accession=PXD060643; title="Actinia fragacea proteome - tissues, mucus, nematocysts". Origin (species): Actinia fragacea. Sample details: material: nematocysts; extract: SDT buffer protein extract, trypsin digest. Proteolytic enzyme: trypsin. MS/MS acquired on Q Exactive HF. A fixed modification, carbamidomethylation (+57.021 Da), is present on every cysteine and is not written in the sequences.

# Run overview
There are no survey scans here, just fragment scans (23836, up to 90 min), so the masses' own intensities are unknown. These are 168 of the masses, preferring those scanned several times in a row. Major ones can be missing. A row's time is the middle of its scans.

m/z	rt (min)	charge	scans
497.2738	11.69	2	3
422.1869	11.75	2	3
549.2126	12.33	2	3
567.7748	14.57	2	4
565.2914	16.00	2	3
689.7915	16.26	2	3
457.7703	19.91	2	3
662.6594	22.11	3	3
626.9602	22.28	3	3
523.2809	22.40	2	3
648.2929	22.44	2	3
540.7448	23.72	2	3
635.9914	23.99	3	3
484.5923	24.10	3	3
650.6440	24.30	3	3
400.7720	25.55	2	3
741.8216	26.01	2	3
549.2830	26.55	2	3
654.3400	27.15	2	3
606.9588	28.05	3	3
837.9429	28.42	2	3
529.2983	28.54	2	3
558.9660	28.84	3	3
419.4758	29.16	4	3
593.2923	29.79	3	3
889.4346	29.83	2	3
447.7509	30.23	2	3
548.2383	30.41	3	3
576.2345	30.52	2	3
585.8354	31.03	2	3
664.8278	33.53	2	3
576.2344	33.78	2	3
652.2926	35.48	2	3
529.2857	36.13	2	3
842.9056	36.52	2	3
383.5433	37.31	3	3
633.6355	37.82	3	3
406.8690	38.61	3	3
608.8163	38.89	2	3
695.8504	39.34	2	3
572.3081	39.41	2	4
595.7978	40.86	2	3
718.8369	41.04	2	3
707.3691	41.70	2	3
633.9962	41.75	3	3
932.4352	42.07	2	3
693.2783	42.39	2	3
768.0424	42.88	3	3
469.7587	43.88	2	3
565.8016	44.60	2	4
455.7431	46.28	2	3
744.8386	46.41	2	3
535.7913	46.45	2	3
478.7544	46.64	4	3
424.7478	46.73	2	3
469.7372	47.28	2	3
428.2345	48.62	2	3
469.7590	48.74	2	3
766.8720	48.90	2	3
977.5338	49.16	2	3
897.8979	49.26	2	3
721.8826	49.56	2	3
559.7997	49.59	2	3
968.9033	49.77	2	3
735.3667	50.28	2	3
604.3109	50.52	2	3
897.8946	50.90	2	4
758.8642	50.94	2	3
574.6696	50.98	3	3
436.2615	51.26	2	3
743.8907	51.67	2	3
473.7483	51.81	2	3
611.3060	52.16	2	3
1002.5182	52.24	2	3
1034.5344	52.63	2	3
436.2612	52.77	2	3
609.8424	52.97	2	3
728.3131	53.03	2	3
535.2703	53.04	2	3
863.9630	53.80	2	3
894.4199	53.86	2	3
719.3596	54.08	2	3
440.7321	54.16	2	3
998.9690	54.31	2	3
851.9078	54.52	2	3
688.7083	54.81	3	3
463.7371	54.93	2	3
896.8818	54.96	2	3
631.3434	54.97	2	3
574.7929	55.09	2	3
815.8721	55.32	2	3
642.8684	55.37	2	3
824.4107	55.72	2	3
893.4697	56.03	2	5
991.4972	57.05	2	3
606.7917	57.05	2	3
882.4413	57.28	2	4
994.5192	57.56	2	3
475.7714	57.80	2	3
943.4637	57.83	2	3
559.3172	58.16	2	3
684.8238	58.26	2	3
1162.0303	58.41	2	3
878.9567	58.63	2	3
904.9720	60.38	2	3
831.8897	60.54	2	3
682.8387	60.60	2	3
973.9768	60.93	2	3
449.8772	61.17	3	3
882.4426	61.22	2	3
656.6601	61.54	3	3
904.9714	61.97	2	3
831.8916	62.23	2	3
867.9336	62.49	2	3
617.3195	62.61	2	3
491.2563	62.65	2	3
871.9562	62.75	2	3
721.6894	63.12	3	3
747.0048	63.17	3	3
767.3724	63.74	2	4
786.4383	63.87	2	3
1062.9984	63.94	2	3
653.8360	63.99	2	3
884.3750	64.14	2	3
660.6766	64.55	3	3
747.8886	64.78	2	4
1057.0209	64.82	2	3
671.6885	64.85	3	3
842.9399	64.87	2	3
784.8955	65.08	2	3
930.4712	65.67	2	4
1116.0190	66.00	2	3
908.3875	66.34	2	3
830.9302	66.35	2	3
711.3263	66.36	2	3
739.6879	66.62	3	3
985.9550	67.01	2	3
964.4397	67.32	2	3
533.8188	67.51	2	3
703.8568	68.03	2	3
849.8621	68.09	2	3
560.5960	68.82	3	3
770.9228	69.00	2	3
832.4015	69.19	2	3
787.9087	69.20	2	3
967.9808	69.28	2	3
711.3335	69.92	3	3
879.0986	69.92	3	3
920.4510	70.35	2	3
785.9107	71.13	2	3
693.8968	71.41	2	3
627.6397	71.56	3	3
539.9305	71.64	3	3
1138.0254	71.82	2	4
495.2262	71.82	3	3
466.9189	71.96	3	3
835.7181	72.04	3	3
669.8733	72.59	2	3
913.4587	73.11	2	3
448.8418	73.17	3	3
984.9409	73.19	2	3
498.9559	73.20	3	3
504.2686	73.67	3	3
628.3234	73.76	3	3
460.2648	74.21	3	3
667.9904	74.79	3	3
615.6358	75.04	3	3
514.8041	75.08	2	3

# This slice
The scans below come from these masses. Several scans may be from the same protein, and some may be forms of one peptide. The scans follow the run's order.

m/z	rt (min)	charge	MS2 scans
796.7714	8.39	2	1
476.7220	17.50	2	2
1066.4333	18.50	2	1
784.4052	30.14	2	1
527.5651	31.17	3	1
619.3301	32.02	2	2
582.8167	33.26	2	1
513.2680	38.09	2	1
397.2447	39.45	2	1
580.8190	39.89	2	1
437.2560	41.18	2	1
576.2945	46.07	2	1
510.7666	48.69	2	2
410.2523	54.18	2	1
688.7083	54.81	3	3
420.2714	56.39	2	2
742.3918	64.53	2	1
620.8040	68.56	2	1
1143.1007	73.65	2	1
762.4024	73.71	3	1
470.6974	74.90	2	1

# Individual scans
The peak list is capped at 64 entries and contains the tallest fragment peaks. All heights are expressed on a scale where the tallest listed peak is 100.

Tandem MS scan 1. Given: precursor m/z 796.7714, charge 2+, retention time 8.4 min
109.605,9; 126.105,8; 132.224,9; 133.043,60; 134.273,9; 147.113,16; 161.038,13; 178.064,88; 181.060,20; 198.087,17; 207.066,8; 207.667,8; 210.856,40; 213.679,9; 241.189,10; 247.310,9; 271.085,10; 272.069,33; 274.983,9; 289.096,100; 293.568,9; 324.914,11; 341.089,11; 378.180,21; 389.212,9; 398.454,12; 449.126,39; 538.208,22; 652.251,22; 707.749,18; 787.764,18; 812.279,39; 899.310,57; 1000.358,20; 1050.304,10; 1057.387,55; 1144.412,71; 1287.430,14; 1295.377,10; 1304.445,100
Leading candidate: CQCSGTSCNCCAK
Est. probability: 99%
Other possibilities: n/a
Protein: Uncharacterized protein LOC116302156 (LOC116302156, A0A6P8IKF6, Actinia tenebrosa)
Matched peaks:
133.04: a1
147.11: y1
271.09: b2-H2O
272.07: b2-NH3
289.10: b2
378.18: y3
449.13: b3
538.21: y4
652.25: y5
707.75: y12-H2O++
787.76: precursor-H2O++
812.28: y6
899.31: y7
1000.36: y8
1057.39: y9
1144.41: y10
1287.43: y11-NH3
1304.45: y11

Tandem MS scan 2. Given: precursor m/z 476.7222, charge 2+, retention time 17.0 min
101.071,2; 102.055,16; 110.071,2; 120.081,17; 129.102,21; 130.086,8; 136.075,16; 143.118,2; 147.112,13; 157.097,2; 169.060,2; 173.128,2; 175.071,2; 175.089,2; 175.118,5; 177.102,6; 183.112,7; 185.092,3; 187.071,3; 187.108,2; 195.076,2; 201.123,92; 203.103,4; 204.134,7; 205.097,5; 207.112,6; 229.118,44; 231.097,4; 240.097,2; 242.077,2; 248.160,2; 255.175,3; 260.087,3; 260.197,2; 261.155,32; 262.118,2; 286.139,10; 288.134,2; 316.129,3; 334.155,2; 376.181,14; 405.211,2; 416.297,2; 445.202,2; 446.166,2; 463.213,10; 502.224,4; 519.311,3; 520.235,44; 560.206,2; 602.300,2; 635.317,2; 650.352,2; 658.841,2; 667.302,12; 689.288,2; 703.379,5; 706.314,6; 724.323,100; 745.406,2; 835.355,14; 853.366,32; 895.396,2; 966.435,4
Leading candidate: VEGFSNGDK
Est. probability: 40%
Other possibilities: EVGFSNGDK - 30%; another sequence or form - 30%
Matched peaks under the best match:
102.06: imm(E)
120.08: imm(F)
129.10: y1-H2O
130.09: y1-NH3
147.11: y1
169.06: EG-H2O internal
177.10: GF-CO internal
187.07: EG internal
201.12: a2
205.10: GF internal
229.12: b2
286.14: b3
334.16: y6++
502.22: b5-H2O
520.24: b5
667.30: y6
706.31: y7-H2O
724.32: y7
835.36: y8-H2O
853.37: y8

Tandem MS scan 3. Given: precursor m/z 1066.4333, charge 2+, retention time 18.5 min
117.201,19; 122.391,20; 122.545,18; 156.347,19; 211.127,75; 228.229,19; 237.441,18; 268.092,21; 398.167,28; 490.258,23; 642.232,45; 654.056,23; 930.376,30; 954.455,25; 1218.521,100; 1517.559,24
Leading candidate: none found

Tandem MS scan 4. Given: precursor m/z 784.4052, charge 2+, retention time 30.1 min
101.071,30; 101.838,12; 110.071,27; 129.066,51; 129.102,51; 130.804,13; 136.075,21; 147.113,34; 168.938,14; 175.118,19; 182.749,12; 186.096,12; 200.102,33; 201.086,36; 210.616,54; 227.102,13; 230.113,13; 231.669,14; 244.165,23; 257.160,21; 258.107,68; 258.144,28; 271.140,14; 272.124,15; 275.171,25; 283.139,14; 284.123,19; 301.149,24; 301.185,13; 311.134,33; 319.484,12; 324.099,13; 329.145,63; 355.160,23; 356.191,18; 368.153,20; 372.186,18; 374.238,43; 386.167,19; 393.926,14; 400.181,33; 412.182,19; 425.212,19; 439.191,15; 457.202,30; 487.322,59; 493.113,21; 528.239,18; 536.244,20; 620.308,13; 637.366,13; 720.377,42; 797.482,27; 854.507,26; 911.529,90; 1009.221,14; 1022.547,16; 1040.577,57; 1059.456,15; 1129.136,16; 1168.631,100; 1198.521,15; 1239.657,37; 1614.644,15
Leading candidate: GAEAAGAEGGPNVIVQK
Est. probability: 99%
Other possibilities: n/a
Protein: Rho GDP-dissociation inhibitor 3 (LOC116295375, A0A6P8HUR1, Actinia tenebrosa)
Matched peaks:
101.07: a2
129.07: b2
129.10: y1-H2O
147.11: y1
200.10: AAG internal
201.09: AE internal
230.11: a3
257.16: y2-H2O
258.11: b3
258.14: y2-NH3
271.14: AAGA internal
272.12: AEA internal
275.17: y2
301.15: a4
311.13: b4-H2O
329.15: b4
372.19: a5
374.24: y3
400.18: b5
439.19: b6-H2O
457.20: b6
487.32: y4
528.24: b7
720.38: y15++
797.48: y7
854.51: y8
911.53: y9
1040.58: y10
1168.63: y12
1239.66: y13

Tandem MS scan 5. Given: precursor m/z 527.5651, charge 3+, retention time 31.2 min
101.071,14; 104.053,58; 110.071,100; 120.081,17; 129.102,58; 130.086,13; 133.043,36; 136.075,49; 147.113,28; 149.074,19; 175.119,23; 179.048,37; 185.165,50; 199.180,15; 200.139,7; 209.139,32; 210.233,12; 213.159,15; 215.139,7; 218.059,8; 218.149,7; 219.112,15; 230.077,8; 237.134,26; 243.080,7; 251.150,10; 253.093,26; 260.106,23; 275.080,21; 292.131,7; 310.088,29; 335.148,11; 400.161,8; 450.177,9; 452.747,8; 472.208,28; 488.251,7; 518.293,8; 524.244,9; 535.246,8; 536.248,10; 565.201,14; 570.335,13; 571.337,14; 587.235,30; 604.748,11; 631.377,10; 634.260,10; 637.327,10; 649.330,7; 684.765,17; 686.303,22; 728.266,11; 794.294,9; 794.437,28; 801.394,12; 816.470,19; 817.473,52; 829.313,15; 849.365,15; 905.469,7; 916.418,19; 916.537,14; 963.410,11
Leading candidate: VLCGGMNYVDHCR
Est. probability: 99%
Other possibilities: n/a
Protein: Fumarylacetoacetate hydrolase domain-containing protein 2-like (LOC116302201, A0A6P8IKK9, Actinia tenebrosa)
Matched peaks:
104.05: imm(M)
110.07: imm(H)
133.04: imm(C(cam))
136.08: imm(Y)
175.12: y1
185.17: a2
213.16: b2
275.08: CGG internal
335.15: y2
472.21: y3
587.24: y4
604.75: y10++
684.77: y11++
686.30: y5
849.37: y6
963.41: y7

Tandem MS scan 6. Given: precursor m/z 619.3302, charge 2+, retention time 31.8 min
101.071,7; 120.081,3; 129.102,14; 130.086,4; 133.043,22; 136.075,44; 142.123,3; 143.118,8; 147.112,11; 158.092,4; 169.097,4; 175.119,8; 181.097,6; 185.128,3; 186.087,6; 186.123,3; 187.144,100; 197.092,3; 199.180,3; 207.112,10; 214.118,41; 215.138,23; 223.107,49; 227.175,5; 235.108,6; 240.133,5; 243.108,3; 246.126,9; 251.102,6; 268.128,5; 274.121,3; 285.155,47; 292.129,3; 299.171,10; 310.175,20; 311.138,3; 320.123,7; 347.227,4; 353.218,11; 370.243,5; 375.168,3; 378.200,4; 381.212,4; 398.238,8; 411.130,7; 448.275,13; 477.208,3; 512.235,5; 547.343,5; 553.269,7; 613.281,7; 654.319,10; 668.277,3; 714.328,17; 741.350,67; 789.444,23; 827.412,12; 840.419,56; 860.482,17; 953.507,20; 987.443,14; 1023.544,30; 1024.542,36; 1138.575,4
Leading candidate: VNALVSTYQSR
Est. probability: 99%
Other possibilities: n/a
Protein: Caspase-3-like isoform X1 (LOC116303938, A0A6P8IR53, Actinia tenebrosa)
Matched peaks:
101.07: imm(Q)
136.08: imm(Y)
158.09: y1-NH3
175.12: y1
185.13: AL internal
186.09: NA internal
186.12: a2
197.09: b2-NH3
214.12: b2
268.13: b3-NH3
285.16: b3
292.13: YQ internal
299.17: NAL internal
370.24: a4
381.21: b4-NH3
398.24: b4
553.27: y4
654.32: y5
741.35: y6
840.42: y7
953.51: y8
1024.54: y9
1138.58: y10
Likely interfering peptide: SYCLTTSDYK/2 at m/z 619.27, with y1 147.11, b2 251.10, y2 310.18, b3 411.13, y4 512.24, y5 613.28, y6 714.33, y7 827.41, y8 987.44

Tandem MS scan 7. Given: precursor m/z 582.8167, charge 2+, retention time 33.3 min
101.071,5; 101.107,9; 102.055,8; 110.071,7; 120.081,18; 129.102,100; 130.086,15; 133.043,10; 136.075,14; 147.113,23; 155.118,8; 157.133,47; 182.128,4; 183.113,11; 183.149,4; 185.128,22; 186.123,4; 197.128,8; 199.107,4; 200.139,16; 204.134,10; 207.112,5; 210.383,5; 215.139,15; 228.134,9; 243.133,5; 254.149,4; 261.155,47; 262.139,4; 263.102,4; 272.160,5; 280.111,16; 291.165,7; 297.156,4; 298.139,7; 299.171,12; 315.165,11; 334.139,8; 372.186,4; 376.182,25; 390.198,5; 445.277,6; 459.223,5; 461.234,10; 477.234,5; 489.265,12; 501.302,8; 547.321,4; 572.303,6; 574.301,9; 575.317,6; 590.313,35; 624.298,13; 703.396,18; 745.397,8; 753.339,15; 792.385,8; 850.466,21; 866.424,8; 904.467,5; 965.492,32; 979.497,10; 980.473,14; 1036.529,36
Leading candidate: FADKIIESGGK
Est. probability: 90%
Other possibilities: FADKIISEGGK - 5%
Protein: Mitochondrial chaperone BCS1 (LOC116288917, A0A6P8HGC9, Actinia tenebrosa)
Matched peaks under the best match:
101.11: imm(K)
102.06: imm(E)
120.08: imm(F)
129.10: y1-H2O
130.09: y1-NH3
147.11: y1
186.12: y2-H2O
204.13: y2
261.16: y3
315.17: ADK internal
334.14: b3
459.22: y5-H2O
477.23: y5
547.32: a5
572.30: y6-H2O
574.30: precursor-NH3++
575.32: b5
590.31: y6
703.40: y7
904.47: b8
Likely interfering peptide: ALSFYHGQIK/2 at m/z 582.31, with b2 185.13, b3 272.16, y4 445.28, y6 745.40, y8 979.50

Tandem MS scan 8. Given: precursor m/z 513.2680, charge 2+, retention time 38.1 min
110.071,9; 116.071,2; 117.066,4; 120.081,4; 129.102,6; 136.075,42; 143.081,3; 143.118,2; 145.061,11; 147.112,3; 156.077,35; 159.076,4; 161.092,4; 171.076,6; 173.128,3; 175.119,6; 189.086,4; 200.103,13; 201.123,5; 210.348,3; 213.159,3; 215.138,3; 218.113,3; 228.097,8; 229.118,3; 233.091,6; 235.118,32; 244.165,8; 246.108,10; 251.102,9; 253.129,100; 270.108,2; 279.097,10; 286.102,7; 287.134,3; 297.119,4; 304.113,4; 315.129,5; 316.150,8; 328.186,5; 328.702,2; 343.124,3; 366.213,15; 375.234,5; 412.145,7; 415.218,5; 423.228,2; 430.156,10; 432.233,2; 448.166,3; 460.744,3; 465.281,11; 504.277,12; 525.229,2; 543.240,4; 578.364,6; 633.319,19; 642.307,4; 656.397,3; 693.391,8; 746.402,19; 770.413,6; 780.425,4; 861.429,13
Leading candidate: TGSLYELSR
Est. probability: 70%
Other possibilities: another sequence or form - 30%
Protein: Regulator of G-protein signaling 22-like (LOC116288076, A0A6P8H2P3, Actinia tenebrosa), if the peptide is right
Matched peaks:
136.08: imm(Y)
159.08: b2
175.12: y1
218.11: a3
228.10: b3-H2O
246.11: b3
375.23: y3
504.28: y4
780.43: y6

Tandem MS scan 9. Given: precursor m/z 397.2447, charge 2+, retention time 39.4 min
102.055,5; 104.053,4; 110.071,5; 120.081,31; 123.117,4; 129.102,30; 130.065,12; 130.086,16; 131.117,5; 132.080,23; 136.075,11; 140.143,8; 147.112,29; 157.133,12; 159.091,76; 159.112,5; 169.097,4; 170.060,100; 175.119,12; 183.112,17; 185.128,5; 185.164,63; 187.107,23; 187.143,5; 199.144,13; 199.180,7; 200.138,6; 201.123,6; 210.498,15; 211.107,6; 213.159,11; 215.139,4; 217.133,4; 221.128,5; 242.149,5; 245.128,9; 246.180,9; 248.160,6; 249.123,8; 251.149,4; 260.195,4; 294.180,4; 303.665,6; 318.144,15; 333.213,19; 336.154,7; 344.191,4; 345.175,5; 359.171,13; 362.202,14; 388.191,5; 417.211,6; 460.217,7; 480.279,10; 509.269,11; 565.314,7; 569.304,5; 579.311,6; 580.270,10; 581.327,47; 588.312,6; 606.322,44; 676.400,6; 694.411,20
Leading candidate: VLTFSVK
Est. probability: 99%
Other possibilities: n/a
Protein: Prolactin regulatory element-binding protein-like (LOC116294733, A0A6P8HPC6, Actinia tenebrosa)
Matched peaks:
120.08: imm(F)
129.10: y1-H2O
130.09: y1-NH3
147.11: y1
185.16: a2
213.16: b2
246.18: y2
318.14: TFS-H2O internal
333.21: y3
336.15: TFS internal
480.28: y4
581.33: y5
676.40: y6-H2O
694.41: y6

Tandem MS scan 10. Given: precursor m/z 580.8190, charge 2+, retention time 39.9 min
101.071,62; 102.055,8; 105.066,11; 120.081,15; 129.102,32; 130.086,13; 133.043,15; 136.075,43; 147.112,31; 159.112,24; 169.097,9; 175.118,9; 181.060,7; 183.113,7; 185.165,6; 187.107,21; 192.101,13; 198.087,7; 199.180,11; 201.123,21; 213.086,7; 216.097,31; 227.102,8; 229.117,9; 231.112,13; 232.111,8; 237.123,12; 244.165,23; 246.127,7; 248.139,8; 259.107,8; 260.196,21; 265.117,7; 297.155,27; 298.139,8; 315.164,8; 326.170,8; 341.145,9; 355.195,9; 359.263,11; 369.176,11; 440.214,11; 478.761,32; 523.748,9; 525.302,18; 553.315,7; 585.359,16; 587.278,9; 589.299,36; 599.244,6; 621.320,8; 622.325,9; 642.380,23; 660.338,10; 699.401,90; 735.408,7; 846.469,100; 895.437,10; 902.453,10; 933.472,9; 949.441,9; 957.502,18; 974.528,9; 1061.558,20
Leading candidate: VSQFGGPEVLK
Est. probability: 99%
Other possibilities: n/a
Protein: Quinone oxidoreductase-like (LOC116307087, A0A6P8J532, Actinia tenebrosa)
Matched peaks:
101.07: imm(Q)
102.06: imm(E)
120.08: imm(F)
129.10: y1-H2O
130.09: y1-NH3
147.11: y1
159.11: a2
169.10: b2-H2O
187.11: b2
198.09: SQ-H2O internal
201.12: EV-CO internal
216.10: SQ internal
227.10: PE internal
229.12: EV internal
260.20: y2
297.16: b3-H2O
298.14: b3-NH3
315.16: b3
326.17: PEV internal
341.15: GGPE internal
359.26: y3
478.76: y9-H2O++
585.36: y5
642.38: y6
699.40: y7
846.47: y8
957.50: y9-NH3
974.53: y9
1061.56: y10

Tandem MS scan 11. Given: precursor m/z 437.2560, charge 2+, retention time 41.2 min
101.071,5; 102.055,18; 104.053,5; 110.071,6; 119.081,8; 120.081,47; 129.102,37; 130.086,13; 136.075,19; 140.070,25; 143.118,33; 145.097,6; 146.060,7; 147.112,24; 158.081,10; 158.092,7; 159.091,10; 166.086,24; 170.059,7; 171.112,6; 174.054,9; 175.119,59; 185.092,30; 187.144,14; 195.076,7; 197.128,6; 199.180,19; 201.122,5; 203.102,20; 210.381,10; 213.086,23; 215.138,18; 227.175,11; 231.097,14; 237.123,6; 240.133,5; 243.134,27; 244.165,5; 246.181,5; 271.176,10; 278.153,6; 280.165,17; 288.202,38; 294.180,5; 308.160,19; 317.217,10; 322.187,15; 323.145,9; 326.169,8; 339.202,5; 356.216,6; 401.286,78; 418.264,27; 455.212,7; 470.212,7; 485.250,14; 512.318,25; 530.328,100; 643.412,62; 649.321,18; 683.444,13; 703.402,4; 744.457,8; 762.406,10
Leading candidate: ETLELIR
Est. probability: 98%
Other possibilities: n/a
Protein: Histamine N-methyltransferase-like (LOC116296836, A0A6P8I6Y2, Actinia tenebrosa)
Matched peaks:
102.06: a1
158.09: y1-NH3
175.12: y1
187.14: TL-CO internal
197.13: TL-H2O internal
199.18: LI-CO internal
203.10: a2
213.09: b2-H2O
215.14: TL internal
227.18: LI internal
231.10: b2
243.13: LE internal
271.18: y2-NH3
288.20: y2
326.17: b3-H2O
356.22: LEL internal
401.29: y3
455.21: b4-H2O
512.32: y4-H2O
530.33: y4
643.41: y5
744.46: y6

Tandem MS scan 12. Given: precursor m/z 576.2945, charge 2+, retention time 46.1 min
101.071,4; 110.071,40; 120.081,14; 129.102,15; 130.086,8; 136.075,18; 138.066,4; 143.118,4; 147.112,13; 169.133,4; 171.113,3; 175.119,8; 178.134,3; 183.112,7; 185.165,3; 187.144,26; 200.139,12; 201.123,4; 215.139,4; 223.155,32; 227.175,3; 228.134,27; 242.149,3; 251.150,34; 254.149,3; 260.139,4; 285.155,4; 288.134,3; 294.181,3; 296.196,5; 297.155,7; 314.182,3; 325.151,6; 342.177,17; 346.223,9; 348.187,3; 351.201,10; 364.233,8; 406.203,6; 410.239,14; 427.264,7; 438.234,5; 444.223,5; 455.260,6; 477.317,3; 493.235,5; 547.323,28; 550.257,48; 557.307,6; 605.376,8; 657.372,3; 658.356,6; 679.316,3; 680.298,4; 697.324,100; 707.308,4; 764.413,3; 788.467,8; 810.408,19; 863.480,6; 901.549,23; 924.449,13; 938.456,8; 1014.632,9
Leading candidate: GGLNIFGSGSSR
Est. probability: 99%
Other possibilities: n/a
Protein: Caspase-3-like isoform X1 (LOC116303938, A0A6P8IR53, Actinia tenebrosa)
Matched peaks:
120.08: imm(F)
143.12: GL-CO internal
171.11: GL internal
175.12: y1
200.14: a3
228.13: b3
285.16: GLN internal
314.18: a4
325.15: b4-NH3
342.18: b4
406.20: y4
427.26: a5
438.23: b5-NH3
455.26: b5
493.24: y5
550.26: y6
679.32: y7-H2O
680.30: y7-NH3
697.32: y7
810.41: y8
924.45: y9

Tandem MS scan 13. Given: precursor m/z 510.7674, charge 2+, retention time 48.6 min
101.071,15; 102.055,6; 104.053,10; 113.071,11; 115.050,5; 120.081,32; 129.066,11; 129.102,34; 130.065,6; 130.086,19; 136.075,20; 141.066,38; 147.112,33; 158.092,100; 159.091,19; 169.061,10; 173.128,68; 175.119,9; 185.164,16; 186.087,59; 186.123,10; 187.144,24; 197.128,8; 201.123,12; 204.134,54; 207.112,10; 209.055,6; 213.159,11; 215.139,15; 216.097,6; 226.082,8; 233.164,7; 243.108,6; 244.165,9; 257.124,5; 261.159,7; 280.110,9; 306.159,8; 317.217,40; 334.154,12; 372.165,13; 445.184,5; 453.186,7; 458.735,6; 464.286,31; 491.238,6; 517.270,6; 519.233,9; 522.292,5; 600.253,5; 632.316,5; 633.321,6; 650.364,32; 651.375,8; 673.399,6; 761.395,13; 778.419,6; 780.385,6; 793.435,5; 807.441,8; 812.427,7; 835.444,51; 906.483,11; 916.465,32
Leading candidate: NAGQWFLGK
Est. probability: 99%
Other possibilities: n/a
Protein: Fumarylacetoacetate hydrolase domain-containing protein 2-like (LOC116302201, A0A6P8IKK9, Actinia tenebrosa)
Matched peaks:
101.07: imm(Q)
120.08: imm(F)
129.07: AG internal
129.10: y1-H2O
130.09: y1-NH3
147.11: y1
158.09: a2
159.09: imm(W)
169.06: b2-NH3
186.09: b2
186.12: y2-H2O
204.13: y2
226.08: b3-NH3
233.16: FL-CO internal
243.11: b3
257.12: AGQ internal
261.16: FL internal
306.16: WF-CO internal
317.22: y3
334.15: WF internal
372.17: GQW internal
464.29: y4
519.23: GQWF internal
650.36: y5
761.40: y6-NH3
778.42: y6
835.44: y7
906.48: y8

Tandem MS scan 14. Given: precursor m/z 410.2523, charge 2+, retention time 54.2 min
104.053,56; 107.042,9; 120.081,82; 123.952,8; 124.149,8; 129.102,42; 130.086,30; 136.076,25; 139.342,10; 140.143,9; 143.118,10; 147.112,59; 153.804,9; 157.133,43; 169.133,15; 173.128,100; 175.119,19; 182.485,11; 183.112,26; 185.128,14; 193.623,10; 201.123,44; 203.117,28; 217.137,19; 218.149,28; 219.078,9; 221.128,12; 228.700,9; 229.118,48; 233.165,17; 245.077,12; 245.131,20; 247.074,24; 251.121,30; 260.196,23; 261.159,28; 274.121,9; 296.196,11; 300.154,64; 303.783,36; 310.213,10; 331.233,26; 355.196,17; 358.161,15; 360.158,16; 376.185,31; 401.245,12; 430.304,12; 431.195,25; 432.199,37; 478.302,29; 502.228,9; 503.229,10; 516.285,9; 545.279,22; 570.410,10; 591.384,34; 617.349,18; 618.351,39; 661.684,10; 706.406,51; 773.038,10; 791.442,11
Leading candidate: LDIFLAK
Est. probability: 50%
Other possibilities: LDIFIAK - 50%
Protein: Polycystic kidney disease protein 1-like 2 (LOC116301062, A0A6P8IGR9, Actinia tenebrosa)
Matched peaks under the best match:
120.08: imm(F)
129.10: y1-H2O
130.09: y1-NH3
147.11: y1
201.12: a2
218.15: y2
229.12: b2
296.20: y5++
331.23: y3
376.19: DIF internal
401.25: precursor-H2O++
478.30: y4
591.38: y5
706.41: y6

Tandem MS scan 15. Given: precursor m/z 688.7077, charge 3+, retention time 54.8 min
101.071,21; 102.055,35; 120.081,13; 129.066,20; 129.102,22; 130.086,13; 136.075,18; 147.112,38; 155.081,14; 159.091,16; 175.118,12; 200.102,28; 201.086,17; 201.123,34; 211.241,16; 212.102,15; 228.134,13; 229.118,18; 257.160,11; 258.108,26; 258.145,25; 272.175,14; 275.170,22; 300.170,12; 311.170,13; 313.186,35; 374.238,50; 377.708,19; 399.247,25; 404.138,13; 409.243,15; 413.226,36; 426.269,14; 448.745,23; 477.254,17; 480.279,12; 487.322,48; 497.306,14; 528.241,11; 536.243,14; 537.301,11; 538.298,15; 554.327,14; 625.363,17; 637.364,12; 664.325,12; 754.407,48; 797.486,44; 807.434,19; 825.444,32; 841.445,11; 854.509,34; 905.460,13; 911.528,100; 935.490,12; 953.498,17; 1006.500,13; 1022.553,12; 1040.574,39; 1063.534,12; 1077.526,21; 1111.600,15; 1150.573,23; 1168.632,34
Compared with scan 4, this peptide measures about 496.31 Da heavier. The peaks in common include scan 4's y2, y3, y4, y7, y8, y9, y10 and y12. Shifted by that mass: that scan's b2 to 625.36 (b7 here), b3 to 754.41 (b8 here), b4 to 825.44 (b9 here), b6 to 953.50 (b11 here).
Leading candidate: QALLAGAEAAGAEGGPNVIVQK
Est. probability: 99%
Other possibilities: n/a
Protein: Rho GDP-dissociation inhibitor 3 (LOC116295375, A0A6P8HUR1, Actinia tenebrosa)
Matched peaks:
101.07: a1
102.06: imm(E)
129.07: AG internal
129.10: y1-H2O
130.09: y1-NH3
147.11: y1
155.08: GP internal
200.10: b2
201.09: AE internal
212.10: PN internal
228.13: VQ internal
257.16: y2-H2O
258.11: GAE internal
258.15: y2-NH3
275.17: y2
311.17: PNV internal
313.19: b3
374.24: y3
399.25: y7++
409.24: b4-NH3
426.27: b4
480.28: b5-NH3
487.32: y4
497.31: b5
537.30: b6-NH3
554.33: b6
625.36: b7
754.41: b8
797.49: y7
807.43: b9-H2O
825.44: b9
854.51: y8
911.53: y9
935.49: b11-H2O
953.50: b11
1022.55: y10-H2O
1040.57: y10
1111.60: y11
1168.63: y12

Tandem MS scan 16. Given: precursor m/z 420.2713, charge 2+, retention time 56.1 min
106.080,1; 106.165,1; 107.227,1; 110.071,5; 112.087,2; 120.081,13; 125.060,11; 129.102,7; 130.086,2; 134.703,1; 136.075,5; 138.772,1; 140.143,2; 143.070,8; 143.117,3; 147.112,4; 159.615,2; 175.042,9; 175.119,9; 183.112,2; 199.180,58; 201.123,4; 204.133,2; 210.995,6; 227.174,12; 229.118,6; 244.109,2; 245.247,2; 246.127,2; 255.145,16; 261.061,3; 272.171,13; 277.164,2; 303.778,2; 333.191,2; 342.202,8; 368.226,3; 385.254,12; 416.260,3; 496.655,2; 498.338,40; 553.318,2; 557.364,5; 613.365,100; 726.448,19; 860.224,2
Leading candidate: LLDILPR
Est. probability: 80%
Other possibilities: LLDLLPR - 15%
Protein: Caspase-3-like isoform X1 (LOC116303938, A0A6P8IR53, Actinia tenebrosa)
Matched peaks under the best match:
112.09: imm(R-NH3)
175.12: y1
199.18: a2
201.12: LD-CO internal
227.17: b2
229.12: LD internal
255.15: y2-NH3
272.17: y2
342.20: b3
368.23: y3-NH3
385.25: y3
498.34: y4
613.37: y5
726.45: y6

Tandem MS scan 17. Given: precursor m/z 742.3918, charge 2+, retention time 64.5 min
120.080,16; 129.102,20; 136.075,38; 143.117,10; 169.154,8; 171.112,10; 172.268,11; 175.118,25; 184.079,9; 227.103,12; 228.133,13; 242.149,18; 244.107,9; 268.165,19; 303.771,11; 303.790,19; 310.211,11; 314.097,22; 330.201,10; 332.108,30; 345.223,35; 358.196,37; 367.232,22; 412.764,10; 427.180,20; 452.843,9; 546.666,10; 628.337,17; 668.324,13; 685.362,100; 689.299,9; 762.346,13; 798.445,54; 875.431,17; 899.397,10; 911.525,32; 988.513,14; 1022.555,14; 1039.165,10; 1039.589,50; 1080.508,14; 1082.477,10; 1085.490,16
Leading candidate: DDTIQLLGPADGIR
Est. probability: 99%
Other possibilities: n/a
Protein: Transcription factor CP2-like isoform X1 (LOC116294688, A0A6P8HRQ1, Actinia tenebrosa)
Matched peaks:
143.12: LG-CO internal
171.11: LG internal
175.12: y1
242.15: IQ internal
268.17: LGP internal
314.10: b3-H2O
332.11: b3
345.22: y3
427.18: b4-H2O
628.34: y6
668.32: b6-H2O
685.36: y7
798.45: y8
911.53: y9
1022.56: y10-NH3
1039.59: y10

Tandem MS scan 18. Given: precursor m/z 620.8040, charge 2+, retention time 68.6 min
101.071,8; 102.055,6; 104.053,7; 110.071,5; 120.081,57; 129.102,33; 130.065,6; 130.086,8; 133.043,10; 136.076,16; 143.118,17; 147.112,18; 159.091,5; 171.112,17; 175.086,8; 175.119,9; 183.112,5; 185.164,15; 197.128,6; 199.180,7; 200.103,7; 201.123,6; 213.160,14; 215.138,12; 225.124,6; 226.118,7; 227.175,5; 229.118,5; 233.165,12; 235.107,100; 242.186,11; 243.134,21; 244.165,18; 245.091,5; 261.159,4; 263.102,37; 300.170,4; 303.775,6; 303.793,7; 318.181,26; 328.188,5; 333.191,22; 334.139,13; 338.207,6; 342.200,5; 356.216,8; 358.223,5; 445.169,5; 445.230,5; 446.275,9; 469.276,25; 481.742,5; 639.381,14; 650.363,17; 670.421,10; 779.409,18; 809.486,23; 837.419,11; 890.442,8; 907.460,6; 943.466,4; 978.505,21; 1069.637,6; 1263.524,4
Leading candidate: DFAQEGFLWK
Est. probability: 99%
Other possibilities: n/a
Protein: Arf-GAP with dual PH domain-containing protein 1-like (LOC116298912, A0A6P8ICD2, Actinia tenebrosa)
Matched peaks:
101.07: imm(Q)
102.06: imm(E)
120.08: imm(F)
129.10: y1-H2O
130.09: y1-NH3
147.11: y1
159.09: imm(W)
200.10: AQ internal
233.17: FL-CO internal
235.11: a2
245.09: b2-H2O
261.16: FL internal
263.10: b2
300.17: LW internal
318.18: GFL internal
333.19: y2
334.14: b3
445.17: b4-NH3
445.23: y7-H2O++
446.28: y3
650.36: y5
779.41: y6
890.44: y7-NH3
907.46: y7
978.51: y8

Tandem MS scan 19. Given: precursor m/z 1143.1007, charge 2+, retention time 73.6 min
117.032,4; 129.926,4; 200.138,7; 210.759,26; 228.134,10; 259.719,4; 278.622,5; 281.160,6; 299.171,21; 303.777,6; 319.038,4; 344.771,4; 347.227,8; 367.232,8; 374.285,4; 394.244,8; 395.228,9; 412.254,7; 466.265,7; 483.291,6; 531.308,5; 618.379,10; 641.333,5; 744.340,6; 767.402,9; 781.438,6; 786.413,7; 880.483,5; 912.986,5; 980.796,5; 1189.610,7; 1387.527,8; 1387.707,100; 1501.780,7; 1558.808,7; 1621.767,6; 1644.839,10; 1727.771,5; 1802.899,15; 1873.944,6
Leading candidate: QVALAGTSGIPTSGTYYTGLSLK
Est. probability: 90%
Other possibilities: n/a
Protein: Lymphotoxin-alpha-like (LOC116291881, A0A6P8HGK8, Actinia tenebrosa)
Matched peaks:
200.14: a2
228.13: b2
281.16: b3-H2O
299.17: b3
347.23: y3
394.24: b4-H2O
395.23: b4-NH3
412.25: b4
466.27: b5-NH3
483.29: b5
618.38: y6
767.40: b9-H2O
781.44: y7
880.48: b10-H2O
1189.61: y11
1387.71: y13
1644.84: y16
1802.90: y18
1873.94: y19

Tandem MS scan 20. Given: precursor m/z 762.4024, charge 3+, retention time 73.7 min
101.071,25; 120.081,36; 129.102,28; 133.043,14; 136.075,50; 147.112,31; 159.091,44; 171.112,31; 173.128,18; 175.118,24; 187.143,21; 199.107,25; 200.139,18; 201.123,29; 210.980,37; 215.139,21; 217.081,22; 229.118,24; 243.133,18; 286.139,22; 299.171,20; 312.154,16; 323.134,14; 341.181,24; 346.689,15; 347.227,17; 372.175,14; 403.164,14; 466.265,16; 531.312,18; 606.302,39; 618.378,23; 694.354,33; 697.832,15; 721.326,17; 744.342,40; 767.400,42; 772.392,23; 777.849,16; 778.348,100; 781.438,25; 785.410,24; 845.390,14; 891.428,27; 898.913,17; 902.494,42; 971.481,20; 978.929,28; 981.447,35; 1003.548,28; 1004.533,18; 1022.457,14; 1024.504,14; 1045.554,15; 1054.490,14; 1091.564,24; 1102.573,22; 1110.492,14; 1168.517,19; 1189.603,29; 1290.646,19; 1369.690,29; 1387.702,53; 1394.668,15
Same neutral mass as scan 19, in a different charge state and at about the same time. Recurring here: scan 19's b3, y3, y6, y7, y11 and y13.
Leading candidate: QVALAGTSGIPTSGTYYTGLSLK
Est. probability: 99%
Other possibilities: n/a
Protein: Lymphotoxin-alpha-like (LOC116291881, A0A6P8HGK8, Actinia tenebrosa)
Matched peaks:
101.07: a1
129.10: y1-H2O
136.08: imm(Y)
147.11: y1
200.14: a2
286.14: PTS internal
299.17: b3
347.23: y3
466.27: b5-NH3
618.38: y6
694.35: y13++
767.40: b9-H2O
781.44: y7
785.41: b9
1045.55: y9
1102.57: y10
1189.60: y11
1290.65: y12
1369.69: y13-H2O
1387.70: y13
Likely interfering peptide: ESICLECPDKYIGDGITCR/3 at m/z 762.68, with y1 175.12, b2 217.08, y5 606.30, y6 721.33, y7 778.35, y8 891.43, y9 1054.49, y12 1394.67

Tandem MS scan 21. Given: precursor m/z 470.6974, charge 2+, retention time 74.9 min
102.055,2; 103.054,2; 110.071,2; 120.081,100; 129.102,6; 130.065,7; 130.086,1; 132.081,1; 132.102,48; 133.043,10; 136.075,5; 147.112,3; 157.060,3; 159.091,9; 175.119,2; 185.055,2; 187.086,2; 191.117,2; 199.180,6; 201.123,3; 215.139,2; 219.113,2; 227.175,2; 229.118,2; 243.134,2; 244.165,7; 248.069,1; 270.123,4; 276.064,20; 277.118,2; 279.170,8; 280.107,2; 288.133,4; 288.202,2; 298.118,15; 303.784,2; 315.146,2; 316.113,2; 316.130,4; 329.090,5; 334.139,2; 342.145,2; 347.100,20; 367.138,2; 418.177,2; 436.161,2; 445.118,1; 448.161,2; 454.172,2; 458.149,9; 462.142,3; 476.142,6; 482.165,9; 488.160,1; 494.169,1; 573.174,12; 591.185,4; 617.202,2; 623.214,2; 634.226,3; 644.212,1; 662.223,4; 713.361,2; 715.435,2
Leading candidate: EWCDAFL
Est. probability: 30%
Other possibilities: another sequence or form - 70%
Protein: Barrier-to-autointegration factor-like protein (LOC116294882, A0A6P8HSL3, Actinia tenebrosa), if the peptide is right
Matched peaks:
102.06: a1
120.08: imm(F)
132.10: y1
133.04: imm(C(cam))
159.09: imm(W)
191.12: AF-CO internal
219.11: AF internal
248.07: CD-CO internal
276.06: CD internal
279.17: y2
288.13: a2
298.12: b2-H2O
316.13: b2
334.14: DAF internal
347.10: CDA internal
448.16: a3
458.15: b3-H2O
462.14: WCD internal
494.17: CDAF internal
573.17: b4-H2O
591.19: b4
634.23: a5
644.21: b5-H2O
662.22: b5

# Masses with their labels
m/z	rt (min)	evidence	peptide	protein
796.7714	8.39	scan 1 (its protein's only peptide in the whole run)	CQCSGTSCNCCAK	Uncharacterized protein LOC116302156 (A0A6P8IKF6) (rests on one peptide)
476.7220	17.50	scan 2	VEGFSNGDK (only a guess)	-
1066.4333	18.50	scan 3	unlabelled	-
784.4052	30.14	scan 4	GAEAAGAEGGPNVIVQK	Rho GDP-dissociation inhibitor 3 (A0A6P8HUR1)
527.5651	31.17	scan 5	VLCGGMNYVDHCR	Fumarylacetoacetate hydrolase domain-containing protein 2-like (A0A6P8IKK9)
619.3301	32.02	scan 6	VNALVSTYQSR	Caspase-3-like isoform X1 (A0A6P8IR53)
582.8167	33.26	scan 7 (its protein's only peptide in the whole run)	FADKIIESGGK	Mitochondrial chaperone BCS1 (A0A6P8HGC9) (rests on one peptide)
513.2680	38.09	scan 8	TGSLYELSR (uncertain)	Regulator of G-protein signaling 22-like (A0A6P8H2P3), if the peptide is right
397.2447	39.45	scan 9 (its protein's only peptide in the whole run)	VLTFSVK	Prolactin regulatory element-binding protein-like (A0A6P8HPC6) (rests on one peptide)
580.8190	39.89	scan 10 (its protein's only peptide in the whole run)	VSQFGGPEVLK	Quinone oxidoreductase-like (A0A6P8J532) (rests on one peptide)
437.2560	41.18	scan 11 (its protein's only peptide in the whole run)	ETLELIR	Histamine N-methyltransferase-like (A0A6P8I6Y2) (rests on one peptide)
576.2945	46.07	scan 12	GGLNIFGSGSSR	Caspase-3-like isoform X1 (A0A6P8IR53)
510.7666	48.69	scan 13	NAGQWFLGK	Fumarylacetoacetate hydrolase domain-containing protein 2-like (A0A6P8IKK9)
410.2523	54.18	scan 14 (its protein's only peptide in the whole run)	LDIFLAK (I or L uncertain)	Polycystic kidney disease protein 1-like 2 (A0A6P8IGR9) (rests on one peptide)
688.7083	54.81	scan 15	QALLAGAEAAGAEGGPNVIVQK	Rho GDP-dissociation inhibitor 3 (A0A6P8HUR1)
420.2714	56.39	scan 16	LLDILPR (I or L uncertain)	Caspase-3-like isoform X1 (A0A6P8IR53)
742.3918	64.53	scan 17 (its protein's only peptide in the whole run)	DDTIQLLGPADGIR	Transcription factor CP2-like isoform X1 (A0A6P8HRQ1) (rests on one peptide)
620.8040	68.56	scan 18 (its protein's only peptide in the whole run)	DFAQEGFLWK	Arf-GAP with dual PH domain-containing protein 1-like (A0A6P8ICD2) (rests on one peptide)
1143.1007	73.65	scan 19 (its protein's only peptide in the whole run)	QVALAGTSGIPTSGTYYTGLSLK	Lymphotoxin-alpha-like (A0A6P8HGK8) (rests on one peptide)
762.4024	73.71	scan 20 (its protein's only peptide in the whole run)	QVALAGTSGIPTSGTYYTGLSLK	Lymphotoxin-alpha-like (A0A6P8HGK8) (rests on one peptide)
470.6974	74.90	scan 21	EWCDAFL (only a guess)	Barrier-to-autointegration factor-like protein (A0A6P8HSL3), if the peptide is right

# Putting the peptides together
- Scans 4 and 15: 2 peptides of Rho GDP-dissociation inhibitor 3 (LOC116295375, A0A6P8HUR1, Actinia tenebrosa). These scans cover residues 49-70 of its 198 residues.
- Scans 5 and 13: 2 peptides of Fumarylacetoacetate hydrolase domain-containing protein 2-like (LOC116302201, A0A6P8IKK9, Actinia tenebrosa). These scans cover residues 80-92 and 173-181 of its 288 residues.
- Scans 6, 12 and 16: 3 peptides of Caspase-3-like isoform X1 (LOC116303938, A0A6P8IR53, Actinia tenebrosa). These scans cover residues 57-63, 144-155 and 368-378 of its 411 residues.